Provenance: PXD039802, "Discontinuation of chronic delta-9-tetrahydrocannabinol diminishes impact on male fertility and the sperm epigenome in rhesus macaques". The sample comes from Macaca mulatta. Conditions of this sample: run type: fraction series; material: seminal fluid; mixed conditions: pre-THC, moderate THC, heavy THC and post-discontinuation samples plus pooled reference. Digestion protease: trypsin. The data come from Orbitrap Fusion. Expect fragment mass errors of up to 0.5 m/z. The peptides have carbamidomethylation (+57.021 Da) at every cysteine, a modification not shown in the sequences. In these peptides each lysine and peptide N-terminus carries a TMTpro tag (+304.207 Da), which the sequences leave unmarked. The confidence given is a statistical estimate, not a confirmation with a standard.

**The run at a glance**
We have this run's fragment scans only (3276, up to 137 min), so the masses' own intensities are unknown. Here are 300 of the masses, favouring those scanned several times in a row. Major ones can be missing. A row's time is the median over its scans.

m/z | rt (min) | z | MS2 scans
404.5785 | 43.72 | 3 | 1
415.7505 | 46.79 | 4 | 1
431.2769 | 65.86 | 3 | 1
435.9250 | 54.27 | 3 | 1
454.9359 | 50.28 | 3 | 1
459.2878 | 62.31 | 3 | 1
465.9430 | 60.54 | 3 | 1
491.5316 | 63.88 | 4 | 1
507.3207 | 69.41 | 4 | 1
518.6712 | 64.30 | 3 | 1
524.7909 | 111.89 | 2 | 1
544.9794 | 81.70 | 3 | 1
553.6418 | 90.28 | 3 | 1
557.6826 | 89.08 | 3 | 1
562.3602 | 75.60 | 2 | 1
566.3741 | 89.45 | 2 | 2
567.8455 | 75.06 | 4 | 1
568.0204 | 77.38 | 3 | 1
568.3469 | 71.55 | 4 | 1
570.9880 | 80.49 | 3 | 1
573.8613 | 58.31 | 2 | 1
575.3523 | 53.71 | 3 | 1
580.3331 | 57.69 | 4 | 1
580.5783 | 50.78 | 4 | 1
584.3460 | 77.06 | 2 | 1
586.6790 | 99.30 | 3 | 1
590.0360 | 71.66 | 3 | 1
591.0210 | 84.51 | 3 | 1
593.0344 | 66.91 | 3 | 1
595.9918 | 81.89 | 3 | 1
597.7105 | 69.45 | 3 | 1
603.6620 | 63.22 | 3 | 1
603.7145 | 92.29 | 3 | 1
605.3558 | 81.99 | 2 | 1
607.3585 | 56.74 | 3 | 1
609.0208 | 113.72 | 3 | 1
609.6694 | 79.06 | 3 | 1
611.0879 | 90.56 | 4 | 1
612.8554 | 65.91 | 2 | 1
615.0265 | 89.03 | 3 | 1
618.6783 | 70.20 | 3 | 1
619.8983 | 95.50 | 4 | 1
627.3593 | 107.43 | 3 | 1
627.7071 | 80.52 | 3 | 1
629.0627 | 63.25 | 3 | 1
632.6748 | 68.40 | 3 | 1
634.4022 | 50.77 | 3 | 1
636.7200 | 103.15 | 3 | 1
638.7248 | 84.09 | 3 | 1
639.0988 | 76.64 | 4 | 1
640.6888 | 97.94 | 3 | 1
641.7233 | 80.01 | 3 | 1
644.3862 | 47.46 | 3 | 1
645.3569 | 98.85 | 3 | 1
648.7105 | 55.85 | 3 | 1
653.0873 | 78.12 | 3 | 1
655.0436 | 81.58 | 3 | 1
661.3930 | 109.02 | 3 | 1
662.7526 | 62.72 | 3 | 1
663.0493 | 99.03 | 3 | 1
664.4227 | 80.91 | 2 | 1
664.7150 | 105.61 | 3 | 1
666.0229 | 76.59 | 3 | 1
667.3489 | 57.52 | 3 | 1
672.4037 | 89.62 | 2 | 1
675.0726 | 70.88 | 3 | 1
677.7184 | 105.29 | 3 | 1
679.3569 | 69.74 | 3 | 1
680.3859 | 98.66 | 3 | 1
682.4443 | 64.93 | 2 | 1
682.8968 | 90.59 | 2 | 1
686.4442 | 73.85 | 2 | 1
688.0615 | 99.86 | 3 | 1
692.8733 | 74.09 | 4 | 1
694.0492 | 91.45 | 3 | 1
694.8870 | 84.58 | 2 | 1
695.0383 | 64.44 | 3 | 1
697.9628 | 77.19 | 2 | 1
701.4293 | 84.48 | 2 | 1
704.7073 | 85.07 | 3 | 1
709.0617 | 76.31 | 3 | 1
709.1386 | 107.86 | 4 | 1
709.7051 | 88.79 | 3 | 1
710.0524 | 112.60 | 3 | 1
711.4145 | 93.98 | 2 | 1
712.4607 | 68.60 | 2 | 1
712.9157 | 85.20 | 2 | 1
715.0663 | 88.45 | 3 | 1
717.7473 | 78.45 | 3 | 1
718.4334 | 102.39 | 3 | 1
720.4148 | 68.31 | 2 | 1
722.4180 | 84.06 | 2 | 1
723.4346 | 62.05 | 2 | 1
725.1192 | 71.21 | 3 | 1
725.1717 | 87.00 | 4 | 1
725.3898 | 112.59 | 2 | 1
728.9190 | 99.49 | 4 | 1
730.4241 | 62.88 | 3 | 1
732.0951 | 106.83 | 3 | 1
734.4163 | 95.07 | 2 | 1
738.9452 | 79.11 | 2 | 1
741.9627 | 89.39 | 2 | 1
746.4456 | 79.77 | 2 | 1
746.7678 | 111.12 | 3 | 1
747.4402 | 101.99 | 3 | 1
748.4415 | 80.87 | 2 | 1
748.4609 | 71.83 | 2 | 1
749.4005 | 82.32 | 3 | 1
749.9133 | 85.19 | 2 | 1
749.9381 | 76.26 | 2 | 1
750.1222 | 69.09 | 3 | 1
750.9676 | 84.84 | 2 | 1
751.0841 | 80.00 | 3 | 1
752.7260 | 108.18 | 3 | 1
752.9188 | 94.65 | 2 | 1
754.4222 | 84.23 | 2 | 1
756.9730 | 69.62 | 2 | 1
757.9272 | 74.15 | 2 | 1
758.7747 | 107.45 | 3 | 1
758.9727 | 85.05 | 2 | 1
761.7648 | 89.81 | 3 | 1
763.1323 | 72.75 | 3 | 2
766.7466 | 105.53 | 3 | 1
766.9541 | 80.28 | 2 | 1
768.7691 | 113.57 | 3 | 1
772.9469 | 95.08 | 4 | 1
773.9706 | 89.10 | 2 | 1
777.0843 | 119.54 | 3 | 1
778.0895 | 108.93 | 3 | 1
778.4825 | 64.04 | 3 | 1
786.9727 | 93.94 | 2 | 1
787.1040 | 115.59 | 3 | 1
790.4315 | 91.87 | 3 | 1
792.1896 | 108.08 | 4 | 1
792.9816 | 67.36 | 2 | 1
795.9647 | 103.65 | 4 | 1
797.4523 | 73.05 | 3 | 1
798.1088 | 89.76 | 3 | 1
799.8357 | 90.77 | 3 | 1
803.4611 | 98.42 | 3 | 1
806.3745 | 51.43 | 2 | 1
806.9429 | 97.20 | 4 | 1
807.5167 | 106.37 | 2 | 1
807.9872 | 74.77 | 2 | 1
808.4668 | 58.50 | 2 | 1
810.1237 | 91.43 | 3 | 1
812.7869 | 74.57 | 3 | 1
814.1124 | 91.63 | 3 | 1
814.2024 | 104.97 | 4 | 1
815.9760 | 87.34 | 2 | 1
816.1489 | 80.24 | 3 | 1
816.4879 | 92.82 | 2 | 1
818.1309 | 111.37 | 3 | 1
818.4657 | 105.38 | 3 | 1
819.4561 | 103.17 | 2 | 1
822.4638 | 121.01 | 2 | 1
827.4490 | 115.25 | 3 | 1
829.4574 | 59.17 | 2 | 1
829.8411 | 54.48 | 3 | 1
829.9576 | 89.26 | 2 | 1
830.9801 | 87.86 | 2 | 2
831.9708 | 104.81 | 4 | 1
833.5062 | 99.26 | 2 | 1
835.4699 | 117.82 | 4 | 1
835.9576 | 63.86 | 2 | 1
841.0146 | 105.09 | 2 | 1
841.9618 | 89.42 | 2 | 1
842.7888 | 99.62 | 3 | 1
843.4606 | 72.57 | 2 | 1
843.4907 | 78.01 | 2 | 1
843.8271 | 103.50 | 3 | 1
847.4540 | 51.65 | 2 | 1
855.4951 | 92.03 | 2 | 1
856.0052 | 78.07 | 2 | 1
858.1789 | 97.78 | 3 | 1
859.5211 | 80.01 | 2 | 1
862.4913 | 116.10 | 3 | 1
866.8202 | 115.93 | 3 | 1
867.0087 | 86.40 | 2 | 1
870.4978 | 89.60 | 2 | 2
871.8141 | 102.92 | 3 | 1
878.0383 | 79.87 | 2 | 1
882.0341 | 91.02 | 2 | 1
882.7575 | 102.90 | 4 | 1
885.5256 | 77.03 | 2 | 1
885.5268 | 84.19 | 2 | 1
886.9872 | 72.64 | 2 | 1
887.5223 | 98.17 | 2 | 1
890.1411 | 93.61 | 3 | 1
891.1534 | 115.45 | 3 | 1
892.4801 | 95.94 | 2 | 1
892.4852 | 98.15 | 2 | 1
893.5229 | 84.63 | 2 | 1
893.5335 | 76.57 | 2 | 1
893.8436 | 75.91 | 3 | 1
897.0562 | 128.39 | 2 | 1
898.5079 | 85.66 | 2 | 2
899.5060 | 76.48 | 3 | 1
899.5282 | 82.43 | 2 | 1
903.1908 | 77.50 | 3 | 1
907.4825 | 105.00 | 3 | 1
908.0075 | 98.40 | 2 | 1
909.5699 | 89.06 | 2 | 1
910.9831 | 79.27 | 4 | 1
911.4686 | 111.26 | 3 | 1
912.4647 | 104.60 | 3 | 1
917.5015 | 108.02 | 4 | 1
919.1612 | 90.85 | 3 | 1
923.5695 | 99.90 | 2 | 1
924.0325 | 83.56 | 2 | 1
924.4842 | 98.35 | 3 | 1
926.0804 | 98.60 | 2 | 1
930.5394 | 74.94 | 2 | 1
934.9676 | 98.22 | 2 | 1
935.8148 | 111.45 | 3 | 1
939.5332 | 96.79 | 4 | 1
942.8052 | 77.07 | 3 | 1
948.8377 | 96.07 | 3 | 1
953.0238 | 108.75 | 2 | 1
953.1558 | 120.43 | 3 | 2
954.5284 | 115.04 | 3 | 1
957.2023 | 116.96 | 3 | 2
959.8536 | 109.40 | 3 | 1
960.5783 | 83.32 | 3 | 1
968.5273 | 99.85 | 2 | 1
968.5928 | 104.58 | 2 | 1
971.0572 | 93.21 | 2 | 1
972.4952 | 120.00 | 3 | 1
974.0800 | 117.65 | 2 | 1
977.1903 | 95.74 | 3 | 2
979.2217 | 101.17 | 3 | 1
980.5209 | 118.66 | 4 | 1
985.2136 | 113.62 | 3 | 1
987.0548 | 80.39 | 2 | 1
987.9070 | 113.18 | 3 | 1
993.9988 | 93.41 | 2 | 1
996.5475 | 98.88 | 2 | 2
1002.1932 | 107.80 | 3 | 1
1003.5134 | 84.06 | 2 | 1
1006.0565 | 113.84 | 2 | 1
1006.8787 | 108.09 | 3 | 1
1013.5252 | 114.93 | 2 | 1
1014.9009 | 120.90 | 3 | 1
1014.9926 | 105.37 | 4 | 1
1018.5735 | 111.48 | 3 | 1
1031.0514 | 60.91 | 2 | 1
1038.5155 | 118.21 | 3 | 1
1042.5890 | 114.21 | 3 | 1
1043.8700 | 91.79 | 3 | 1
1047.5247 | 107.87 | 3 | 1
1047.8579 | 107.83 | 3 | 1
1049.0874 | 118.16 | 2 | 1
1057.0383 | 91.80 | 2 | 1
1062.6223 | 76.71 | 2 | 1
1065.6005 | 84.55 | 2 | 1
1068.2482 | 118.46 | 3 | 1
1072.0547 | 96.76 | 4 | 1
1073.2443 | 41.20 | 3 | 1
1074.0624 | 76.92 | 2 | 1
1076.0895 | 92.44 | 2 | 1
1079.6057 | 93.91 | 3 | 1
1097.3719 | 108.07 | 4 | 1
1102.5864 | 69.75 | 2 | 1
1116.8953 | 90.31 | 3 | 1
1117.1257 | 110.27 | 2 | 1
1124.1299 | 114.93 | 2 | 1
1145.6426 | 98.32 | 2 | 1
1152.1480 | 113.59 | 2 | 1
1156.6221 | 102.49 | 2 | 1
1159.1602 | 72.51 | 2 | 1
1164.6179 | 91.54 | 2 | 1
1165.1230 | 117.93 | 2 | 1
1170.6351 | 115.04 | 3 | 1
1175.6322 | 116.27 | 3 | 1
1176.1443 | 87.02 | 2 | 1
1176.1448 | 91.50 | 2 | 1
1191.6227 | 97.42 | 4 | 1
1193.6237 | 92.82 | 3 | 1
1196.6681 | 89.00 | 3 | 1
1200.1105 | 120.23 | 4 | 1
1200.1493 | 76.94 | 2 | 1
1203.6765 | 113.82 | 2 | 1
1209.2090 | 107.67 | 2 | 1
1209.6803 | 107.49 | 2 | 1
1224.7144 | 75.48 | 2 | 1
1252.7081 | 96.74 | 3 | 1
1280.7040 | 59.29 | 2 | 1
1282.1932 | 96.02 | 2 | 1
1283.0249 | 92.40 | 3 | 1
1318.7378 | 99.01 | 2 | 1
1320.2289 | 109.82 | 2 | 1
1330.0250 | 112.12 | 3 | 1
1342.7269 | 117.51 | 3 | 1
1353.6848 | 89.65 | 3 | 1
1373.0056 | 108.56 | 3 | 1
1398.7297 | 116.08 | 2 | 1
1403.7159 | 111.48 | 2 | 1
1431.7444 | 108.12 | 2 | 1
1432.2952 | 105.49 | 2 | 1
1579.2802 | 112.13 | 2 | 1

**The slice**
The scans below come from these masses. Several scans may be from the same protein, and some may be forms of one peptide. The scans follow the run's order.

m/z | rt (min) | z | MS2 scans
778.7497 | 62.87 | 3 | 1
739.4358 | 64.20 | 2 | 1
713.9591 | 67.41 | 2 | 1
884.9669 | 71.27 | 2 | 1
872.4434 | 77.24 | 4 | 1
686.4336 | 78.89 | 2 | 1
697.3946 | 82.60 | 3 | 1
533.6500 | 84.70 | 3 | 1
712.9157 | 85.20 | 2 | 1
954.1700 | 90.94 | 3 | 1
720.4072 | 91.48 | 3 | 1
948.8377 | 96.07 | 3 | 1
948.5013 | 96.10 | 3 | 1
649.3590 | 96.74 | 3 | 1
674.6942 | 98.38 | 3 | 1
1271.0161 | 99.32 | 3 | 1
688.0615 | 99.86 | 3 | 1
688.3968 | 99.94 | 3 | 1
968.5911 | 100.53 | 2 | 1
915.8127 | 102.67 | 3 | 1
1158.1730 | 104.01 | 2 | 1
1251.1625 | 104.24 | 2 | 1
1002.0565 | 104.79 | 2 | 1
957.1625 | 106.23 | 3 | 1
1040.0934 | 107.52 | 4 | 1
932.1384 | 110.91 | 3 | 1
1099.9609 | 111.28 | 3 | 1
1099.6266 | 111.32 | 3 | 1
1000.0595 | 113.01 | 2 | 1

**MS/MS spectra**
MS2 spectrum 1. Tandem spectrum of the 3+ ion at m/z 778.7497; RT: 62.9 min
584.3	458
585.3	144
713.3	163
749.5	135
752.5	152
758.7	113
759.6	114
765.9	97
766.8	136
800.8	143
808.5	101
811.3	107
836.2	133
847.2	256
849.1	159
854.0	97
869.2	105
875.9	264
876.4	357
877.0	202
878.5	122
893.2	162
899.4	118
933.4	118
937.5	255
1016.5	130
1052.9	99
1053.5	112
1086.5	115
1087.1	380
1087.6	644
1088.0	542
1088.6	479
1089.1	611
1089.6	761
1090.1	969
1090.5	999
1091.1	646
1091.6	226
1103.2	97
Shortlist:
1. NMYWYQQKPGSAPR | medium
Fragment assignments: y6 = 584.3; y6 13C = 585.3; b3 = 713.3; y11^2+ = 811.3; b8^2+ = 876.4; y12^2+ = 893.2; b4 = 899.4; y7 = 1016.5

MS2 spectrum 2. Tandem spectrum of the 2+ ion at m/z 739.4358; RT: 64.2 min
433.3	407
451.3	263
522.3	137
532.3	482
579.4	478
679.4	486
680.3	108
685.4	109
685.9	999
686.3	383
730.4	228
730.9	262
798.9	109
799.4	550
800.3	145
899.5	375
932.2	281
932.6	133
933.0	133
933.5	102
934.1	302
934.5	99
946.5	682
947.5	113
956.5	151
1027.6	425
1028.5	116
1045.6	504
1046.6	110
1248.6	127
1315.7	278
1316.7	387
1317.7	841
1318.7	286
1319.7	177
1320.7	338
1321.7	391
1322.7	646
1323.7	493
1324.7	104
Shortlist:
1. QVFGYGAK | high
Fragment assignments: b1 = 433.3; y1 = 451.3; y2 = 522.3; b2 = 532.3; y3 = 579.4; b3 = 679.4; b3 13C = 680.3; prec-H2O^2+ = 730.4; y5 = 799.4; y5 13C = 800.3; b5 = 899.5; y6 = 946.5; y6 13C = 947.5; b6 = 956.5; b7 = 1027.6; y7 = 1045.6; y7 13C = 1046.6

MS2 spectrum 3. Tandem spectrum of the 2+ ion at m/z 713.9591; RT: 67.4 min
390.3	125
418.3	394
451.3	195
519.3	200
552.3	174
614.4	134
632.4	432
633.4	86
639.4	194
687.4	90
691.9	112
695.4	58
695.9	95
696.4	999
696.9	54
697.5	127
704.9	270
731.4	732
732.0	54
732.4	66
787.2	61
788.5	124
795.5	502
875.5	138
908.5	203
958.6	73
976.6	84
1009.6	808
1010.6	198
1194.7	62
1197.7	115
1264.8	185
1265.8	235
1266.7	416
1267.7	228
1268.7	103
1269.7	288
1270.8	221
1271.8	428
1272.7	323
Shortlist:
1. ITLVGSTK | high
Fragment assignments: a1 = 390.3; b1 = 418.3; y1 = 451.3; b2 = 519.3; y2 = 552.3; b3-H2O = 614.4; b3 = 632.4; b3 13C = 633.4; y3 = 639.4; y4 = 696.4; prec-H2O^2+ = 704.9; b4 = 731.4; b5 = 788.5; y5 = 795.5; b6 = 875.5; y6 = 908.5; b7-H2O = 958.6; b7 = 976.6; y7 = 1009.6; y7 13C = 1010.6

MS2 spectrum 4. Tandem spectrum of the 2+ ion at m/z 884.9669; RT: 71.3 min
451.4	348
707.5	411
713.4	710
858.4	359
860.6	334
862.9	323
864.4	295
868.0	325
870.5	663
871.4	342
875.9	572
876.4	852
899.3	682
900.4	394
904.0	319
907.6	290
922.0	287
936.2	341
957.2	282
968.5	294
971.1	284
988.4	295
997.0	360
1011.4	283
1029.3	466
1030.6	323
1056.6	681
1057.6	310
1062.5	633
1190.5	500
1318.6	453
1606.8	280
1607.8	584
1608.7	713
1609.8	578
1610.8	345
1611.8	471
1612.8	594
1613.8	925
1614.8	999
Shortlist:
1. NMYWYQQK | high
Fragment assignments: y1 = 451.4; y3 = 707.5; b3 = 713.4; y4 = 870.5; y4 13C = 871.4; prec-H2O^2+ = 875.9; b4 = 899.3; b4 13C = 900.4; y5 = 1056.6; y5 13C = 1057.6; b5 = 1062.5; b6 = 1190.5; b7 = 1318.6

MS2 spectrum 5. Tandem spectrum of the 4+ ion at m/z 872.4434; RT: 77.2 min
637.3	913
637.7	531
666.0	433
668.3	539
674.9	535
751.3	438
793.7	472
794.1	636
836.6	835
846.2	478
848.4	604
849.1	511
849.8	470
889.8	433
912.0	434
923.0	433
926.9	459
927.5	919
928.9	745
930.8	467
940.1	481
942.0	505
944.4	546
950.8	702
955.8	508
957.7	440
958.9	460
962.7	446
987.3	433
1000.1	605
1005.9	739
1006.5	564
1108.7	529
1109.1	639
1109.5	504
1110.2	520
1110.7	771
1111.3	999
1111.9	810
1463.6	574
Shortlist: not identified

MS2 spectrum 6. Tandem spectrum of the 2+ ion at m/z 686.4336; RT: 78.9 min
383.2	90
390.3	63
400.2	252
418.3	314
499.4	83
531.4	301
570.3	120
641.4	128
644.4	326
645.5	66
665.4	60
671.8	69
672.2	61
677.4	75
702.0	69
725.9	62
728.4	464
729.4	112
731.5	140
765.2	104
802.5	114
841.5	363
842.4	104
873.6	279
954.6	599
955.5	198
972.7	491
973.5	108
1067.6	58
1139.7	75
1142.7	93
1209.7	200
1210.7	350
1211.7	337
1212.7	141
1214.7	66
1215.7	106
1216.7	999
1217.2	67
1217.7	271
Shortlist:
1. LLLSAAVPAGR | high
Fragment assignments: y4-NH3 = 383.2; a1 = 390.3; y4 = 400.2; b1 = 418.3; y5 = 499.4; b2 = 531.4; y6 = 570.3; y7 = 641.4; b3 = 644.4; b3 13C = 645.5; prec-H2O^2+ = 677.4; y8 = 728.4; y8 13C = 729.4; b4 = 731.5; b5 = 802.5; y9 = 841.5; y9 13C = 842.4; b6 = 873.6; y10 = 954.6; y10 13C = 955.5; b7 = 972.7; b7 13C = 973.5

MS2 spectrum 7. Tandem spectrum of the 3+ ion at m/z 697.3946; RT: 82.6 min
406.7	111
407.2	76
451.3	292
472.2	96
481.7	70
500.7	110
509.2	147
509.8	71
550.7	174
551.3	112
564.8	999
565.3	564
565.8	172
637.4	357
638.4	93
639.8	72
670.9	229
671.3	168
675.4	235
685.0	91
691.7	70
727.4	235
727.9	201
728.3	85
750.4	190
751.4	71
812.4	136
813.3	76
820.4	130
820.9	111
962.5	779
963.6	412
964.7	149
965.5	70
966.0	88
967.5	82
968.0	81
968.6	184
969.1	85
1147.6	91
Shortlist:
1. SGLLHMGQPDLWK | high
Fragment assignments: b5^2+ = 406.7; y1 = 451.3; b6^2+ = 472.2; y5^2+ = 481.7; b7^2+ = 500.7; b8^2+ = 564.8; y2 = 637.4; y2 13C = 638.4; y8^2+ = 639.8; b10^2+ = 670.9; b4 = 675.4; prec-H2O^3+ = 691.7; b11^2+ = 727.4; y3 = 750.4; y3 13C = 751.4; b5 = 812.4; b5 13C = 813.3; b12^2+ = 820.4; y5 = 962.5; y5 13C = 963.6; y7 = 1147.6

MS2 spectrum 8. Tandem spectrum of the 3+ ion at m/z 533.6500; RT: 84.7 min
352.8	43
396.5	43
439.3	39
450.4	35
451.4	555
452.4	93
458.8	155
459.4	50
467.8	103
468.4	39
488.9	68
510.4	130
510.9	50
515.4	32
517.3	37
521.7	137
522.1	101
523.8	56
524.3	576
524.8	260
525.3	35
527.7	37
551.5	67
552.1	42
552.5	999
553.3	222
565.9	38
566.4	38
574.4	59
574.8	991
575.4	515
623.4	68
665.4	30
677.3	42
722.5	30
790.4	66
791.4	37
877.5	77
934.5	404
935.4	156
Shortlist:
1. WADLSGITK | high
Fragment assignments: b5^2+ = 439.3; y1 = 451.4; y1 13C = 452.4; b6-H2O^2+ = 458.8; b6^2+ = 467.8; y7-H2O^2+ = 510.4; b7^2+ = 524.3; y2 = 552.5; y2 13C = 553.3; b8-H2O^2+ = 565.9; b8^2+ = 574.8; y3 = 665.4; b3 = 677.3; y4 = 722.5; b4 = 790.4; b4 13C = 791.4; b5 = 877.5; b6 = 934.5; b6 13C = 935.4

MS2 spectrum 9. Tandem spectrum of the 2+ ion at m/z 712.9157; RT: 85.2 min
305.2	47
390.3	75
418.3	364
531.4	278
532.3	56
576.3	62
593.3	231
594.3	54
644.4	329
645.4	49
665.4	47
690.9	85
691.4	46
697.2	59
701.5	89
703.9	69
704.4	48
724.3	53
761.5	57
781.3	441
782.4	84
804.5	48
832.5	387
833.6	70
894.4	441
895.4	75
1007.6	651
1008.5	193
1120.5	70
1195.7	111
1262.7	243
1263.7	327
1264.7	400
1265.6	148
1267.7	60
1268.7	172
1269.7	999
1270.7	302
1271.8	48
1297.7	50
Shortlist:
1. LILGMPTYGR | high
Fragment assignments: a1 = 390.3; b1 = 418.3; b2 = 531.4; b2 13C = 532.3; y5-NH3 = 576.3; y5 = 593.3; y5 13C = 594.3; b3 = 644.4; b3 13C = 645.4; b4 = 701.5; prec-H2O^2+ = 703.9; y6 = 724.3; y7 = 781.3; y7 13C = 782.4; a5 = 804.5; b5 = 832.5; b5 13C = 833.6; y8 = 894.4; y8 13C = 895.4; y9 = 1007.6; y9 13C = 1008.5

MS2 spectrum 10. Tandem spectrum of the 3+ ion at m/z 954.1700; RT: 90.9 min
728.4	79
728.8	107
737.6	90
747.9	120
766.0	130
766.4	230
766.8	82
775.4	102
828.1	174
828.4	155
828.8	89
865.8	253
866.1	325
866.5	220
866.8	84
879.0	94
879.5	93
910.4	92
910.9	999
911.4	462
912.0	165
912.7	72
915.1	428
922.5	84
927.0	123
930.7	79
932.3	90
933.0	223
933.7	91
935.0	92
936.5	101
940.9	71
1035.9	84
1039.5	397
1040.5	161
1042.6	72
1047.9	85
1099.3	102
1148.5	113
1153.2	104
Shortlist:
1. KPAM(ox)APCNPNDPHQLWLFV picked at isotope +1 | low
Fragment assignments: b14^3+ = 728.4; b1 = 737.6; b8^2+ = 747.9; b17^3+ = 866.1; b11^2+ = 910.9; b18^3+ = 915.1; y8 = 1039.5; y8 13C = 1040.5; b15^2+ = 1148.5

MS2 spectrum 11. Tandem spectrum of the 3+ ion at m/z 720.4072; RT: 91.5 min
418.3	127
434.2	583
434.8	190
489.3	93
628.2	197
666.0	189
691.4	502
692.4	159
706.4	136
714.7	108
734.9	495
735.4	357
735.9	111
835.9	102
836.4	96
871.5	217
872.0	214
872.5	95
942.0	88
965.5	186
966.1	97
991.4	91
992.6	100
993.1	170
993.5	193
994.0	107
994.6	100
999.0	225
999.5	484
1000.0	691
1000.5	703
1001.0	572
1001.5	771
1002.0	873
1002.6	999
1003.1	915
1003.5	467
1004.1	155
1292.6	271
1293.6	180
Shortlist:
1. LASDGATWADIFKR | fairly high
Fragment assignments: b1 = 418.3; y4^2+ = 434.2; b2 = 489.3; b4 = 691.4; b4 13C = 692.4; y9^2+ = 706.4; prec-H2O^3+ = 714.7; y10^2+ = 734.9; y12^2+ = 835.9; y13^2+ = 871.5; y5-NH3 = 965.5; b13^2+ = 993.5; b10 = 1292.6; b10 13C = 1293.6

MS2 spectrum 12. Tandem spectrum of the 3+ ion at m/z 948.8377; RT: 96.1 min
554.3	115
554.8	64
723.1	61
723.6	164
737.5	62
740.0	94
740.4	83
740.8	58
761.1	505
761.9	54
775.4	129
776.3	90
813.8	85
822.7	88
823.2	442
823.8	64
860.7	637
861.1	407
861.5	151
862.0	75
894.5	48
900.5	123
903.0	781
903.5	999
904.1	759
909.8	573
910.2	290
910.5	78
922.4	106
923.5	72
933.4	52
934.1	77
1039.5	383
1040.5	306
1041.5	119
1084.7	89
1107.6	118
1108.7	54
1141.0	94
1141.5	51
Shortlist:
1. KPAMAPCNPNDPHQLWLFV picked at isotope +1 | very low
Fragment assignments: b5^2+ = 554.3; b1 = 737.5; b8^2+ = 740.0; y12^2+ = 740.4; b15^3+ = 761.1; b16^3+ = 823.2; b17^3+ = 860.7; b11^2+ = 903.5; b18^3+ = 909.8; y8 = 1039.5; y8 13C = 1040.5; b5 = 1107.6; b5 13C = 1108.7; b15^2+ = 1141.0

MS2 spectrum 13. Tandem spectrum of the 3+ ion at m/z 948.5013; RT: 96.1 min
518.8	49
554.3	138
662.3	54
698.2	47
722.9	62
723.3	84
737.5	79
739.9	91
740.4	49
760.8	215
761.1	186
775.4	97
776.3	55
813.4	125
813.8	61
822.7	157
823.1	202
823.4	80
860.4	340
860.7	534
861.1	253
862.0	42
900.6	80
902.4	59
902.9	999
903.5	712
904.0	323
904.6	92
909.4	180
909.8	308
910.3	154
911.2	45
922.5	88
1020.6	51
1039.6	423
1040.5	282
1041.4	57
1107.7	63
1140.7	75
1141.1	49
Shortlist:
1. KPAMAPCNPNDPHQLWLFV | fairly high
Fragment assignments: b4^2+ = 518.8; b5^2+ = 554.3; b14^3+ = 723.3; b1 = 737.5; b8^2+ = 739.9; b15^3+ = 760.8; b16^3+ = 823.1; b17^3+ = 860.7; b11^2+ = 902.9; b18^3+ = 909.8; y8 = 1039.6; y8 13C = 1040.5; b5 = 1107.7; b15^2+ = 1140.7

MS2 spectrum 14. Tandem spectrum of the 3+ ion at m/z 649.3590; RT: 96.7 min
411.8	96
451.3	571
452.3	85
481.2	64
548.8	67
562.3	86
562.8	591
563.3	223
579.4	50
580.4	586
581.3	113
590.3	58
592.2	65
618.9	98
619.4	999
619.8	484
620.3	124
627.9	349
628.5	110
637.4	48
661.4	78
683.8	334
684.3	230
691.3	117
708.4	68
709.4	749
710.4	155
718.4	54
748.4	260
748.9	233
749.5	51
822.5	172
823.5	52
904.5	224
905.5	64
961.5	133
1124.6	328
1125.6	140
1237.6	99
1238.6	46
Shortlist:
1. WVAGWGYIEEK | high
Fragment assignments: y4^2+ = 411.8; y1 = 451.3; y1 13C = 452.3; b6^2+ = 481.2; b7^2+ = 562.8; y2 = 580.4; y2 13C = 581.3; b2 = 590.3; b8^2+ = 619.4; b3 = 661.4; b9^2+ = 683.8; y3-H2O = 691.3; y3 = 709.4; y3 13C = 710.4; b4 = 718.4; b10^2+ = 748.4; y4 = 822.5; y4 13C = 823.5; b5 = 904.5; b5 13C = 905.5; b6 = 961.5; b7 = 1124.6; b7 13C = 1125.6; b8 = 1237.6; b8 13C = 1238.6

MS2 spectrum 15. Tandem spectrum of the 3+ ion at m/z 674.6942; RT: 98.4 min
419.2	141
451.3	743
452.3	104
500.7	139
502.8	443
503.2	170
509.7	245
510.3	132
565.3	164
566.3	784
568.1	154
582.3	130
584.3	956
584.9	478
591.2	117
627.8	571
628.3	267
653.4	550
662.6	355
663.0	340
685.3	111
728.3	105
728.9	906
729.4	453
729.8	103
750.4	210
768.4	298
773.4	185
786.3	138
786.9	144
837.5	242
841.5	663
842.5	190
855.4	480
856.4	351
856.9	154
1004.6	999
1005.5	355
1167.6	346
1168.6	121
Shortlist:
1. LFLYYYSDSDK | high
Fragment assignments: y5-H2O^2+ = 419.2; y1 = 451.3; y1 13C = 452.3; y6-H2O^2+ = 500.7; b5^2+ = 502.8; y6^2+ = 509.7; b2 = 565.3; y2 = 566.3; y7-H2O^2+ = 582.3; b6^2+ = 584.3; y7^2+ = 591.2; b7^2+ = 627.8; y3 = 653.4; b8^2+ = 685.3; b9^2+ = 728.9; y4-H2O = 750.4; y4 = 768.4; b10^2+ = 786.9; b4 = 841.5; b4 13C = 842.5; y5 = 855.4; b5 = 1004.6; b5 13C = 1005.5; b6 = 1167.6; b6 13C = 1168.6

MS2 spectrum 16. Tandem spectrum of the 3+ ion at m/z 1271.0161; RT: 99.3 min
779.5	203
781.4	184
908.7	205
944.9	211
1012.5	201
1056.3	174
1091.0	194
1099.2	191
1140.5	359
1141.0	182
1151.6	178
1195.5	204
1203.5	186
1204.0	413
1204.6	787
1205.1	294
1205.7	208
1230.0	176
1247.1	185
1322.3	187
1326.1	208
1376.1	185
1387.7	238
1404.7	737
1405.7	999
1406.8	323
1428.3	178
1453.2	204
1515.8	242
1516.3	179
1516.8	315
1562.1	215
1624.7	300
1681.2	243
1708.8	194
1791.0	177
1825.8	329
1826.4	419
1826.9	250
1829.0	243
Shortlist: no peptide assigned

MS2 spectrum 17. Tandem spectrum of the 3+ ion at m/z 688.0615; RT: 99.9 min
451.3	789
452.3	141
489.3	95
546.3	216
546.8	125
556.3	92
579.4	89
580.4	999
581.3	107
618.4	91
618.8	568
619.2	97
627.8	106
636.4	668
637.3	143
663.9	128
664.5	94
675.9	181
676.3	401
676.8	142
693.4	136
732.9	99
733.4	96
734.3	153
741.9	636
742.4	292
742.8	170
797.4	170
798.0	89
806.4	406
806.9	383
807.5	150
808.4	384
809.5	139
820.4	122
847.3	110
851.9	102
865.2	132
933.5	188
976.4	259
Shortlist:
1. ALFPSLGTYDLEK | high
Fragment assignments: y1 = 451.3; y1 13C = 452.3; b2 = 489.3; b8^2+ = 546.3; y2 = 580.4; y2 13C = 581.3; b9-H2O^2+ = 618.8; b9^2+ = 627.8; b3 = 636.4; b3 13C = 637.3; y3 = 693.4; b11-H2O^2+ = 732.9; b11^2+ = 741.9; b12-H2O^2+ = 797.4; b12^2+ = 806.4; y4 = 808.4; y4 13C = 809.5; b5 = 820.4; b6 = 933.5

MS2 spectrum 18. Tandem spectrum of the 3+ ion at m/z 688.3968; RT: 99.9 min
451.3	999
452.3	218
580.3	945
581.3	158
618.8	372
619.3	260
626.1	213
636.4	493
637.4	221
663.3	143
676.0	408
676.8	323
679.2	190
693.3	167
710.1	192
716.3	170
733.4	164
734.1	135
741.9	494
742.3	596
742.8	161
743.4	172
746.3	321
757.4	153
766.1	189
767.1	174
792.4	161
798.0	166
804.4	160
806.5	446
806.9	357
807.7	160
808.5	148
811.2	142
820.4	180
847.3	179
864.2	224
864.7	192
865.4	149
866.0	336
Shortlist:
1. ALFPSLGTYDLEK picked at isotope +1 | high
Fragment assignments: y1 = 451.3; y1 13C = 452.3; y2 = 580.3; y2 13C = 581.3; b9-H2O^2+ = 618.8; b3 = 636.4; b3 13C = 637.4; y3 = 693.3; b4 = 733.4; b11^2+ = 742.3; b12^2+ = 806.5; b5 = 820.4

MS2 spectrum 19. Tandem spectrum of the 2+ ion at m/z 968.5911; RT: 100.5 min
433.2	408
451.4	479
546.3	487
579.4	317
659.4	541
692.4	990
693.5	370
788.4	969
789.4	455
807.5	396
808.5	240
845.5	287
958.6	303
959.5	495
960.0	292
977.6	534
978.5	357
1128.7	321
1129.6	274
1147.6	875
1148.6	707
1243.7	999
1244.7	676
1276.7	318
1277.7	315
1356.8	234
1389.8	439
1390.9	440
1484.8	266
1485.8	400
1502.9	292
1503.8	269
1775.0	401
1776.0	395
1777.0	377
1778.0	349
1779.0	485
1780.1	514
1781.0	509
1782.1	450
Shortlist:
1. QLLQQTNEILK | very low
Fragment assignments: b1 = 433.2; y1 = 451.4; b2 = 546.3; b3 = 659.4; prec-H2O^2+ = 959.5; y8 = 1277.7; y9 = 1390.9; b10 = 1485.8

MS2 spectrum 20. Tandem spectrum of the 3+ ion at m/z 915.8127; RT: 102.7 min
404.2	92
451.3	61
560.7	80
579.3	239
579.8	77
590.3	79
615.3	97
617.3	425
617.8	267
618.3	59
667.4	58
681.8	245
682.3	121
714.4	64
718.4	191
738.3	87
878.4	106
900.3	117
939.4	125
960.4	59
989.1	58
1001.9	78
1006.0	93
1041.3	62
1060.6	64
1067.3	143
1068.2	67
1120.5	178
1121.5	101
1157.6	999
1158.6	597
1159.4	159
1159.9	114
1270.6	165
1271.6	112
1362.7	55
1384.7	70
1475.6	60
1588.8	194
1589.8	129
Shortlist:
1. VWQCGGQLEIIPCSVVGHVFR | high
Fragment assignments: b1 = 404.2; b7^2+ = 560.7; y10^2+ = 579.3; b2 = 590.3; y5 = 615.3; b8^2+ or y17-H2O^3+ = 617.3; b9^2+ = 681.8; y6 = 714.4; b3 = 718.4; b10^2+ = 738.3; b4 = 878.4; y8 = 900.3; y18-NH3^2+ or y18-H2O^2+ = 1006.0; y9 = 1060.6; b7 = 1120.5; b7 13C = 1121.5; y10 = 1157.6; y10 13C = 1158.6; y11 = 1270.6; y11 13C = 1271.6; b9 = 1362.7; b10 = 1475.6; b11 = 1588.8; b11 13C = 1589.8

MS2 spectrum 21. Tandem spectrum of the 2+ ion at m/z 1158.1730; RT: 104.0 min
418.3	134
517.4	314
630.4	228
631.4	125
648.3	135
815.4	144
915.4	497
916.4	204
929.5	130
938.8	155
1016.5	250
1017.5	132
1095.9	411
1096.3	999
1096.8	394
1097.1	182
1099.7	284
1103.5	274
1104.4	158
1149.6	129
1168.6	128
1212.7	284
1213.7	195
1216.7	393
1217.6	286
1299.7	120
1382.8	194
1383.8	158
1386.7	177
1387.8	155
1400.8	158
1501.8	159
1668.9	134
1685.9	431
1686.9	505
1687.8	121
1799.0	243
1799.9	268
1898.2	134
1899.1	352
Shortlist:
1. LVIGQNGILSTPAVSCIIR | high
Fragment assignments: b1 = 418.3; b2 = 517.4; b3 = 630.4; b3 13C = 631.4; y5 = 648.3; b5 = 815.4; y8 = 915.4; y8 13C = 916.4; b6 = 929.5; y9 = 1016.5; y9 13C = 1017.5; b8 = 1099.7; y10 = 1103.5; y10 13C = 1104.4; b9 = 1212.7; b9 13C = 1213.7; y11 = 1216.7; y11 13C = 1217.6; b10 = 1299.7; b11-H2O = 1382.8; y13 = 1386.7; y13 13C = 1387.8; b11 = 1400.8; y16-NH3 = 1668.9; y16 = 1685.9; y16 13C = 1686.9; y17 = 1799.0; y17 13C = 1799.9; y18 = 1898.2

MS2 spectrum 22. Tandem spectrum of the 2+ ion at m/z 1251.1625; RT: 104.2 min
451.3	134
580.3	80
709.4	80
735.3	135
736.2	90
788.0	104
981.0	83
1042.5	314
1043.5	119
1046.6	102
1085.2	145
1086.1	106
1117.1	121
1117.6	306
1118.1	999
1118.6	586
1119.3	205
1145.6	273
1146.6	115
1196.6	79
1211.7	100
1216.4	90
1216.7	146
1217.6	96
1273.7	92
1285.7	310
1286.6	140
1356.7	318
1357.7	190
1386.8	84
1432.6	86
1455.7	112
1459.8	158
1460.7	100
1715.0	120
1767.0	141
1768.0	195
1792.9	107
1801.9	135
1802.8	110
Compared with scan 14, this peptide measures about 555.26 Da heavier. Shared peaks include scan 14's y1, y2 and y3. Shifted by that mass: that scan's b2 to 1145.6 (b7 here), b3 to 1216.7 (b8 here), b4 to 1273.7 (b9 here), b5 to 1459.8 (b10 here), b8 to 1792.9 (b13 here).
Shortlist:
1. GPQICWVAGWGYIEEK | high
Fragment assignments: y1 = 451.3; y2 = 580.3; y3 = 709.4; y6 = 1042.5; y6 13C = 1043.5; b6 = 1046.6; a7 = 1117.6; b7 = 1145.6; b7 13C = 1146.6; b8 = 1216.7; b8 13C = 1217.6; b9 = 1273.7; y8 = 1285.7; y8 13C = 1286.6; y9 = 1356.7; y9 13C = 1357.7; y10 = 1455.7; b10 = 1459.8; b10 13C = 1460.7; b13 = 1792.9; y12 = 1801.9; y12 13C = 1802.8

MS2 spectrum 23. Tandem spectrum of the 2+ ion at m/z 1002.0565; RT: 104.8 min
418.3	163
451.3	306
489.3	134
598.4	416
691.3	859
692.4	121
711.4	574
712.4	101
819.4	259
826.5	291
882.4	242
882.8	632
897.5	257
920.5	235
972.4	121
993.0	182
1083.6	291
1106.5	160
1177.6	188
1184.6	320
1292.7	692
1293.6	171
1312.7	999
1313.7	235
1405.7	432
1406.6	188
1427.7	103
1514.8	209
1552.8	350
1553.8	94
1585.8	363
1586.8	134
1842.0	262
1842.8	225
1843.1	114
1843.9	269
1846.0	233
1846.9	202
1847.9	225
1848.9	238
Compared with scan 11, the neutral mass is about 156.10 Da lighter. The peaks in common include scan 11's b1, b2, b4 and b10.
Shortlist:
1. LASDGATWADIFK | high
Fragment assignments: b1 = 418.3; y1 = 451.3; b2 = 489.3; y2 = 598.4; b4 = 691.3; b4 13C = 692.4; y3 = 711.4; y3 13C = 712.4; b6 = 819.4; y4 = 826.5; y5 = 897.5; b7 = 920.5; prec-H2O^2+ = 993.0; y6 = 1083.6; b8 = 1106.5; b9 = 1177.6; y7 = 1184.6; b10 = 1292.7; b10 13C = 1293.6; y9 = 1312.7; y9 13C = 1313.7; b11 = 1405.7; b11 13C = 1406.6; y10 = 1427.7; y11 = 1514.8; b12 = 1552.8; b12 13C = 1553.8; y12 = 1585.8; y12 13C = 1586.8

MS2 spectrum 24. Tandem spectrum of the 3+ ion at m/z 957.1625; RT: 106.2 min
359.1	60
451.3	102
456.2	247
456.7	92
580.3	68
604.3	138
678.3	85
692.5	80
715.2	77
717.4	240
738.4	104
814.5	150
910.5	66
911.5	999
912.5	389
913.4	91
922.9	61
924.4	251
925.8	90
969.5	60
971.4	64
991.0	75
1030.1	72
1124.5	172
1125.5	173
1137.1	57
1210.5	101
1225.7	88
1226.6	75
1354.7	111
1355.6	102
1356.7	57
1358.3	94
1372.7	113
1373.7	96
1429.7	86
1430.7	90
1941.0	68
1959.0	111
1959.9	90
Shortlist:
1. GNFDWSLTFGWETLPPHEK | high
Fragment assignments: y3^2+ = 359.1; y1 = 451.3; y5^2+ = 456.2; y2 = 580.3; b9-H2O^2+ or b9-NH3^2+ = 678.3; b10^2+ = 715.2; y3 = 717.4; b4 = 738.4; y4 = 814.5; y5 = 911.5; y5 13C = 912.5; b5 = 924.4; b7 = 1124.5; y7 = 1125.5; b18^2+ = 1210.5; b8 = 1225.7; b8 13C = 1226.6; b9-H2O = 1354.7; b9-H2O 13C = 1355.6; b9 = 1372.7; b9 13C = 1373.7; b10 = 1429.7; b10 13C = 1430.7; b14-H2O = 1941.0; b14 = 1959.0; b14 13C = 1959.9

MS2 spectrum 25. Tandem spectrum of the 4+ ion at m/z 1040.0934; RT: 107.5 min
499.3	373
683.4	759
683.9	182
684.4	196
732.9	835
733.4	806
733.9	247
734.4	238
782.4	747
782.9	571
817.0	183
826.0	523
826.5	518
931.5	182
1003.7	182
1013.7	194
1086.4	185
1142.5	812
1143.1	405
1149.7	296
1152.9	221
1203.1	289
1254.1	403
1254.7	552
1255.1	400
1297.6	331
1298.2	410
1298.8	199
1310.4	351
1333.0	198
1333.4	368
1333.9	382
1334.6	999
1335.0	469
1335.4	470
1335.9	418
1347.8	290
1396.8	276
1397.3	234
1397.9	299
Shortlist:
1. IAEDKTVVVSPDIVTIDLNTFEFAKPVQR | fairly high
Fragment assignments: y4 = 499.3; b7^2+ = 683.4; b8^2+ = 732.9; b4 = 733.4; b9^2+ = 782.4; b10^2+ = 826.0; y5 = 931.5; y25^3+ = 1142.5; y7 = 1149.7; b17^2+ = 1203.1; y19^2+ = 1254.1; y20^2+ = 1298.2; y22^2+ = 1396.8

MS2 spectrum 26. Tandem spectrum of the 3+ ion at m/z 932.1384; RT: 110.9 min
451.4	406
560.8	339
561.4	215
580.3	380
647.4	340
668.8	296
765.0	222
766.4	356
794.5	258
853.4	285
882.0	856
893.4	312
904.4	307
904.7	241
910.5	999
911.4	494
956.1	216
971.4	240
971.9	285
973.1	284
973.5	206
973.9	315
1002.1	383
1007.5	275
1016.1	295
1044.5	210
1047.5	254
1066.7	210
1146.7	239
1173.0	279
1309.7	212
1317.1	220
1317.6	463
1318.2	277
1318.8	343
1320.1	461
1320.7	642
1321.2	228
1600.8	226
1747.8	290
Shortlist:
1. NLDFVNLMAYDFHGSWEK | high
Fragment assignments: y1 = 451.4; b7^2+ = 560.8; y2 = 580.3; b3 = 647.4; y3 = 766.4; b4 = 794.5; y4 = 853.4; b5 = 893.4; y5 = 910.5; y5 13C = 911.4; b14^2+ = 971.9; b6 = 1007.5; y6 = 1047.5; b17^2+ = 1173.0; y8 = 1309.7; b11 = 1600.8; b12 = 1747.8

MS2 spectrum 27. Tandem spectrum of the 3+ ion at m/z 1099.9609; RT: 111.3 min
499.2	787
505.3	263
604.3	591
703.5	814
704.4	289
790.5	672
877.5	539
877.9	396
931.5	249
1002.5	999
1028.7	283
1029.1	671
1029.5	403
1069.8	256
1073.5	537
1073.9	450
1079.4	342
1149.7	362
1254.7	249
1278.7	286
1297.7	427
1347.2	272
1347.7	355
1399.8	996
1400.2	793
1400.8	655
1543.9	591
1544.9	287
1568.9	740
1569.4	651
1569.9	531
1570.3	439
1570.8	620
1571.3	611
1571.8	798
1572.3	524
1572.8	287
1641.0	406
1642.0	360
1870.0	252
Shortlist:
1. TVVVSPDIVTIDLNTFEFAKPVQR picked at isotope +1 | medium
2. TVVVSPDIVTIDLN(deam)TFEFAKPVQR | very low
Either deamidation, or the instrument picked a heavier isotope.
Fragment assignments for the leading candidate: y4 = 499.2; b2 = 505.3; b3 = 604.3; b4 = 703.5; b4 13C = 704.4; b5 = 790.5; y12^2+ = 877.5; y5 = 931.5; b7 or y6 = 1002.5; y7 = 1149.7; y8 = 1278.7; y20^2+ = 1297.7; y21^2+ = 1347.7; b20^2+ = 1399.8; b12 = 1543.9; b12 13C = 1544.9; y11 = 1641.0; y11 13C = 1642.0

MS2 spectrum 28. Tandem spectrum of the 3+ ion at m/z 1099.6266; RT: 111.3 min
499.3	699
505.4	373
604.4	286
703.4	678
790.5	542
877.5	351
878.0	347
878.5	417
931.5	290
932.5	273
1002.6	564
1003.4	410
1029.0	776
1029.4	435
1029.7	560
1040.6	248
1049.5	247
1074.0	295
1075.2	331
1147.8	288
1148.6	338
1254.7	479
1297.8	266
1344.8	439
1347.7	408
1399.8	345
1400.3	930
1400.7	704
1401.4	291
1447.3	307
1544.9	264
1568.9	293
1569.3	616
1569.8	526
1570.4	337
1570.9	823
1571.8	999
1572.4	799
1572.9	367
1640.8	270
Shortlist:
1. TVVVSPDIVTIDLNTFEFAKPVQR | fairly high
Fragment assignments: y4 = 499.3; b2 = 505.4; b3 = 604.4; b4 = 703.4; b5 = 790.5; y12^2+ = 877.5; y5 = 931.5; y6 or b7 = 1002.6; y17^2+ or b18^2+ = 1148.6; b10-H2O or y20^2+ = 1297.8; y21^2+ = 1347.7; b20^2+ = 1400.3; y11 = 1640.8

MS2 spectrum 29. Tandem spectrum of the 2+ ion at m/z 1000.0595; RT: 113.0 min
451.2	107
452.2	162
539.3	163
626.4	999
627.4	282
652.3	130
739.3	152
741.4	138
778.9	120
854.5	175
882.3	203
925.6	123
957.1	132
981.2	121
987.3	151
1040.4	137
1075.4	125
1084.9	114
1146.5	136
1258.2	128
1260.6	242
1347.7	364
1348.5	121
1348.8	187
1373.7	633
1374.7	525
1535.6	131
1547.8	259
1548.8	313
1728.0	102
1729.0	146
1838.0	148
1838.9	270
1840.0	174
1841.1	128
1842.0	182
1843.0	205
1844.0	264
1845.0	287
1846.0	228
Shortlist:
1. FSISGSYVLDQILPR | high
Fragment assignments: b1 = 452.2; b2 = 539.3; y5 = 626.4; y5 13C = 627.4; b3 = 652.3; b4 = 739.3; y6 = 741.4; y7 = 854.5; y11 = 1260.6; y12 = 1347.7; b10 = 1373.7; b10 13C = 1374.7; y14 = 1547.8; b13 = 1728.0

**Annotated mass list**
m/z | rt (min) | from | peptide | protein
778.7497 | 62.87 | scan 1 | NMYWYQQKPGSAPR (uncertain) | Immunoglobulin lambda variable 11-55 (non-functional) (A0A5F7ZC88), if the peptide is right
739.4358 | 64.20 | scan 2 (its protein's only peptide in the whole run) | QVFGYGAK | Uncharacterized protein (A0A1D5R6E7) (rests on one peptide)
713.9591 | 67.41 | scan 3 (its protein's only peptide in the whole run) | ITLVGSTK | SCN4B (rests on one peptide)
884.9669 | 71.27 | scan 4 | NMYWYQQK | Immunoglobulin lambda variable 11-55 (non-functional) (A0A5F7ZC88)
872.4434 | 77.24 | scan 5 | unknown | -
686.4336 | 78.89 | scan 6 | LLLSAAVPAGR | CHIT1
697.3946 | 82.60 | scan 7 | SGLLHMGQPDLWK | PLBD2
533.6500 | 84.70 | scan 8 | WADLSGITK | SERPINA4
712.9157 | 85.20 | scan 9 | LILGMPTYGR | CHIT1
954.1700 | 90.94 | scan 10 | KPAM(ox)APCNPNDPHQLWLFV picked at isotope +1 (uncertain) | GALNT6, if the peptide is right
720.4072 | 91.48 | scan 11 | LASDGATWADIFKR | PLBD2
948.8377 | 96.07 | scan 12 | KPAMAPCNPNDPHQLWLFV picked at isotope +1 (only a guess) | GALNT6, if the peptide is right
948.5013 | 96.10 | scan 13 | KPAMAPCNPNDPHQLWLFV | GALNT6
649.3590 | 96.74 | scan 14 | WVAGWGYIEEK | ACR
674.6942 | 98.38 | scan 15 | LFLYYYSDSDK | Immunoglobulin lambda variable 11-55 (non-functional) (A0A5F7ZC88)
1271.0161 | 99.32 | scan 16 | unknown | -
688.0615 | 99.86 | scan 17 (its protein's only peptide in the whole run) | ALFPSLGTYDLEK | ERVMER34-1 (rests on one peptide)
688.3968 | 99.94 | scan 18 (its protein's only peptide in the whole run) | ALFPSLGTYDLEK picked at isotope +1 | ERVMER34-1 (rests on one peptide)
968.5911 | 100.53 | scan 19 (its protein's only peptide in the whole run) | QLLQQTNEILK (only a guess) | ANGPT1, if the peptide is right (rests on one peptide)
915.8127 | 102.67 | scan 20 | VWQCGGQLEIIPCSVVGHVFR | GALNT6
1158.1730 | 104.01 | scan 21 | LVIGQNGILSTPAVSCIIR | PGM1
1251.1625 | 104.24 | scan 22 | GPQICWVAGWGYIEEK | ACR
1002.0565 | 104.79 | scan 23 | LASDGATWADIFK | PLBD2
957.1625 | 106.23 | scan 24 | GNFDWSLTFGWETLPPHEK | GALNT6
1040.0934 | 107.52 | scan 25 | IAEDKTVVVSPDIVTIDLNTFEFAKPVQR | GALNT6
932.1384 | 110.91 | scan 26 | NLDFVNLMAYDFHGSWEK | CHIT1
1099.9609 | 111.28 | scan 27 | TVVVSPDIVTIDLNTFEFAKPVQR picked at isotope +1 (uncertain) | GALNT6
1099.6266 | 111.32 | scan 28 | TVVVSPDIVTIDLNTFEFAKPVQR | GALNT6
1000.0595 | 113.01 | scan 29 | FSISGSYVLDQILPR | SERPINA4

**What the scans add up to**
- Scans 4 and 15: 2 peptides of Immunoglobulin lambda variable 11-55 (non-functional) (A0A5F7ZC88). These scans cover residues 60-67 and 74-84 of its 136 residues. Scan 1 may belong here too.
- Scans 6, 9 and 26: 3 peptides of Chitotriosidase-1 (CHIT1, F7E1Y2). These scans cover residues 193-203, 218-235 and 275-284 of its 481 residues.
- Scans 7, 11 and 23: 3 peptides of Phospholipase B-like (PLBD2, A0A5F7ZMA3). These scans cover residues 355-368 and 568-580 of its 653 residues.
- Scans 8 and 29: 2 peptides of Serpin family A member 4 (SERPINA4, A0A5F7ZU91). These scans cover residues 321-335 and 345-353 of its 427 residues.
- Scans 13, 20, 24, 25, 27 and 28: 5 peptides of Polypeptide N-acetylgalactosaminyltransferase (GALNT6, F7FDF4). These scans cover residues 286-314, 321-339, 390-410 and 604-622 of its 622 residues. Scans 10 and 12 may belong here too.
- Scans 14 and 22: 2 peptides of Acrosin (ACR, F7G426). These scans cover residues 173-188 of its 419 residues.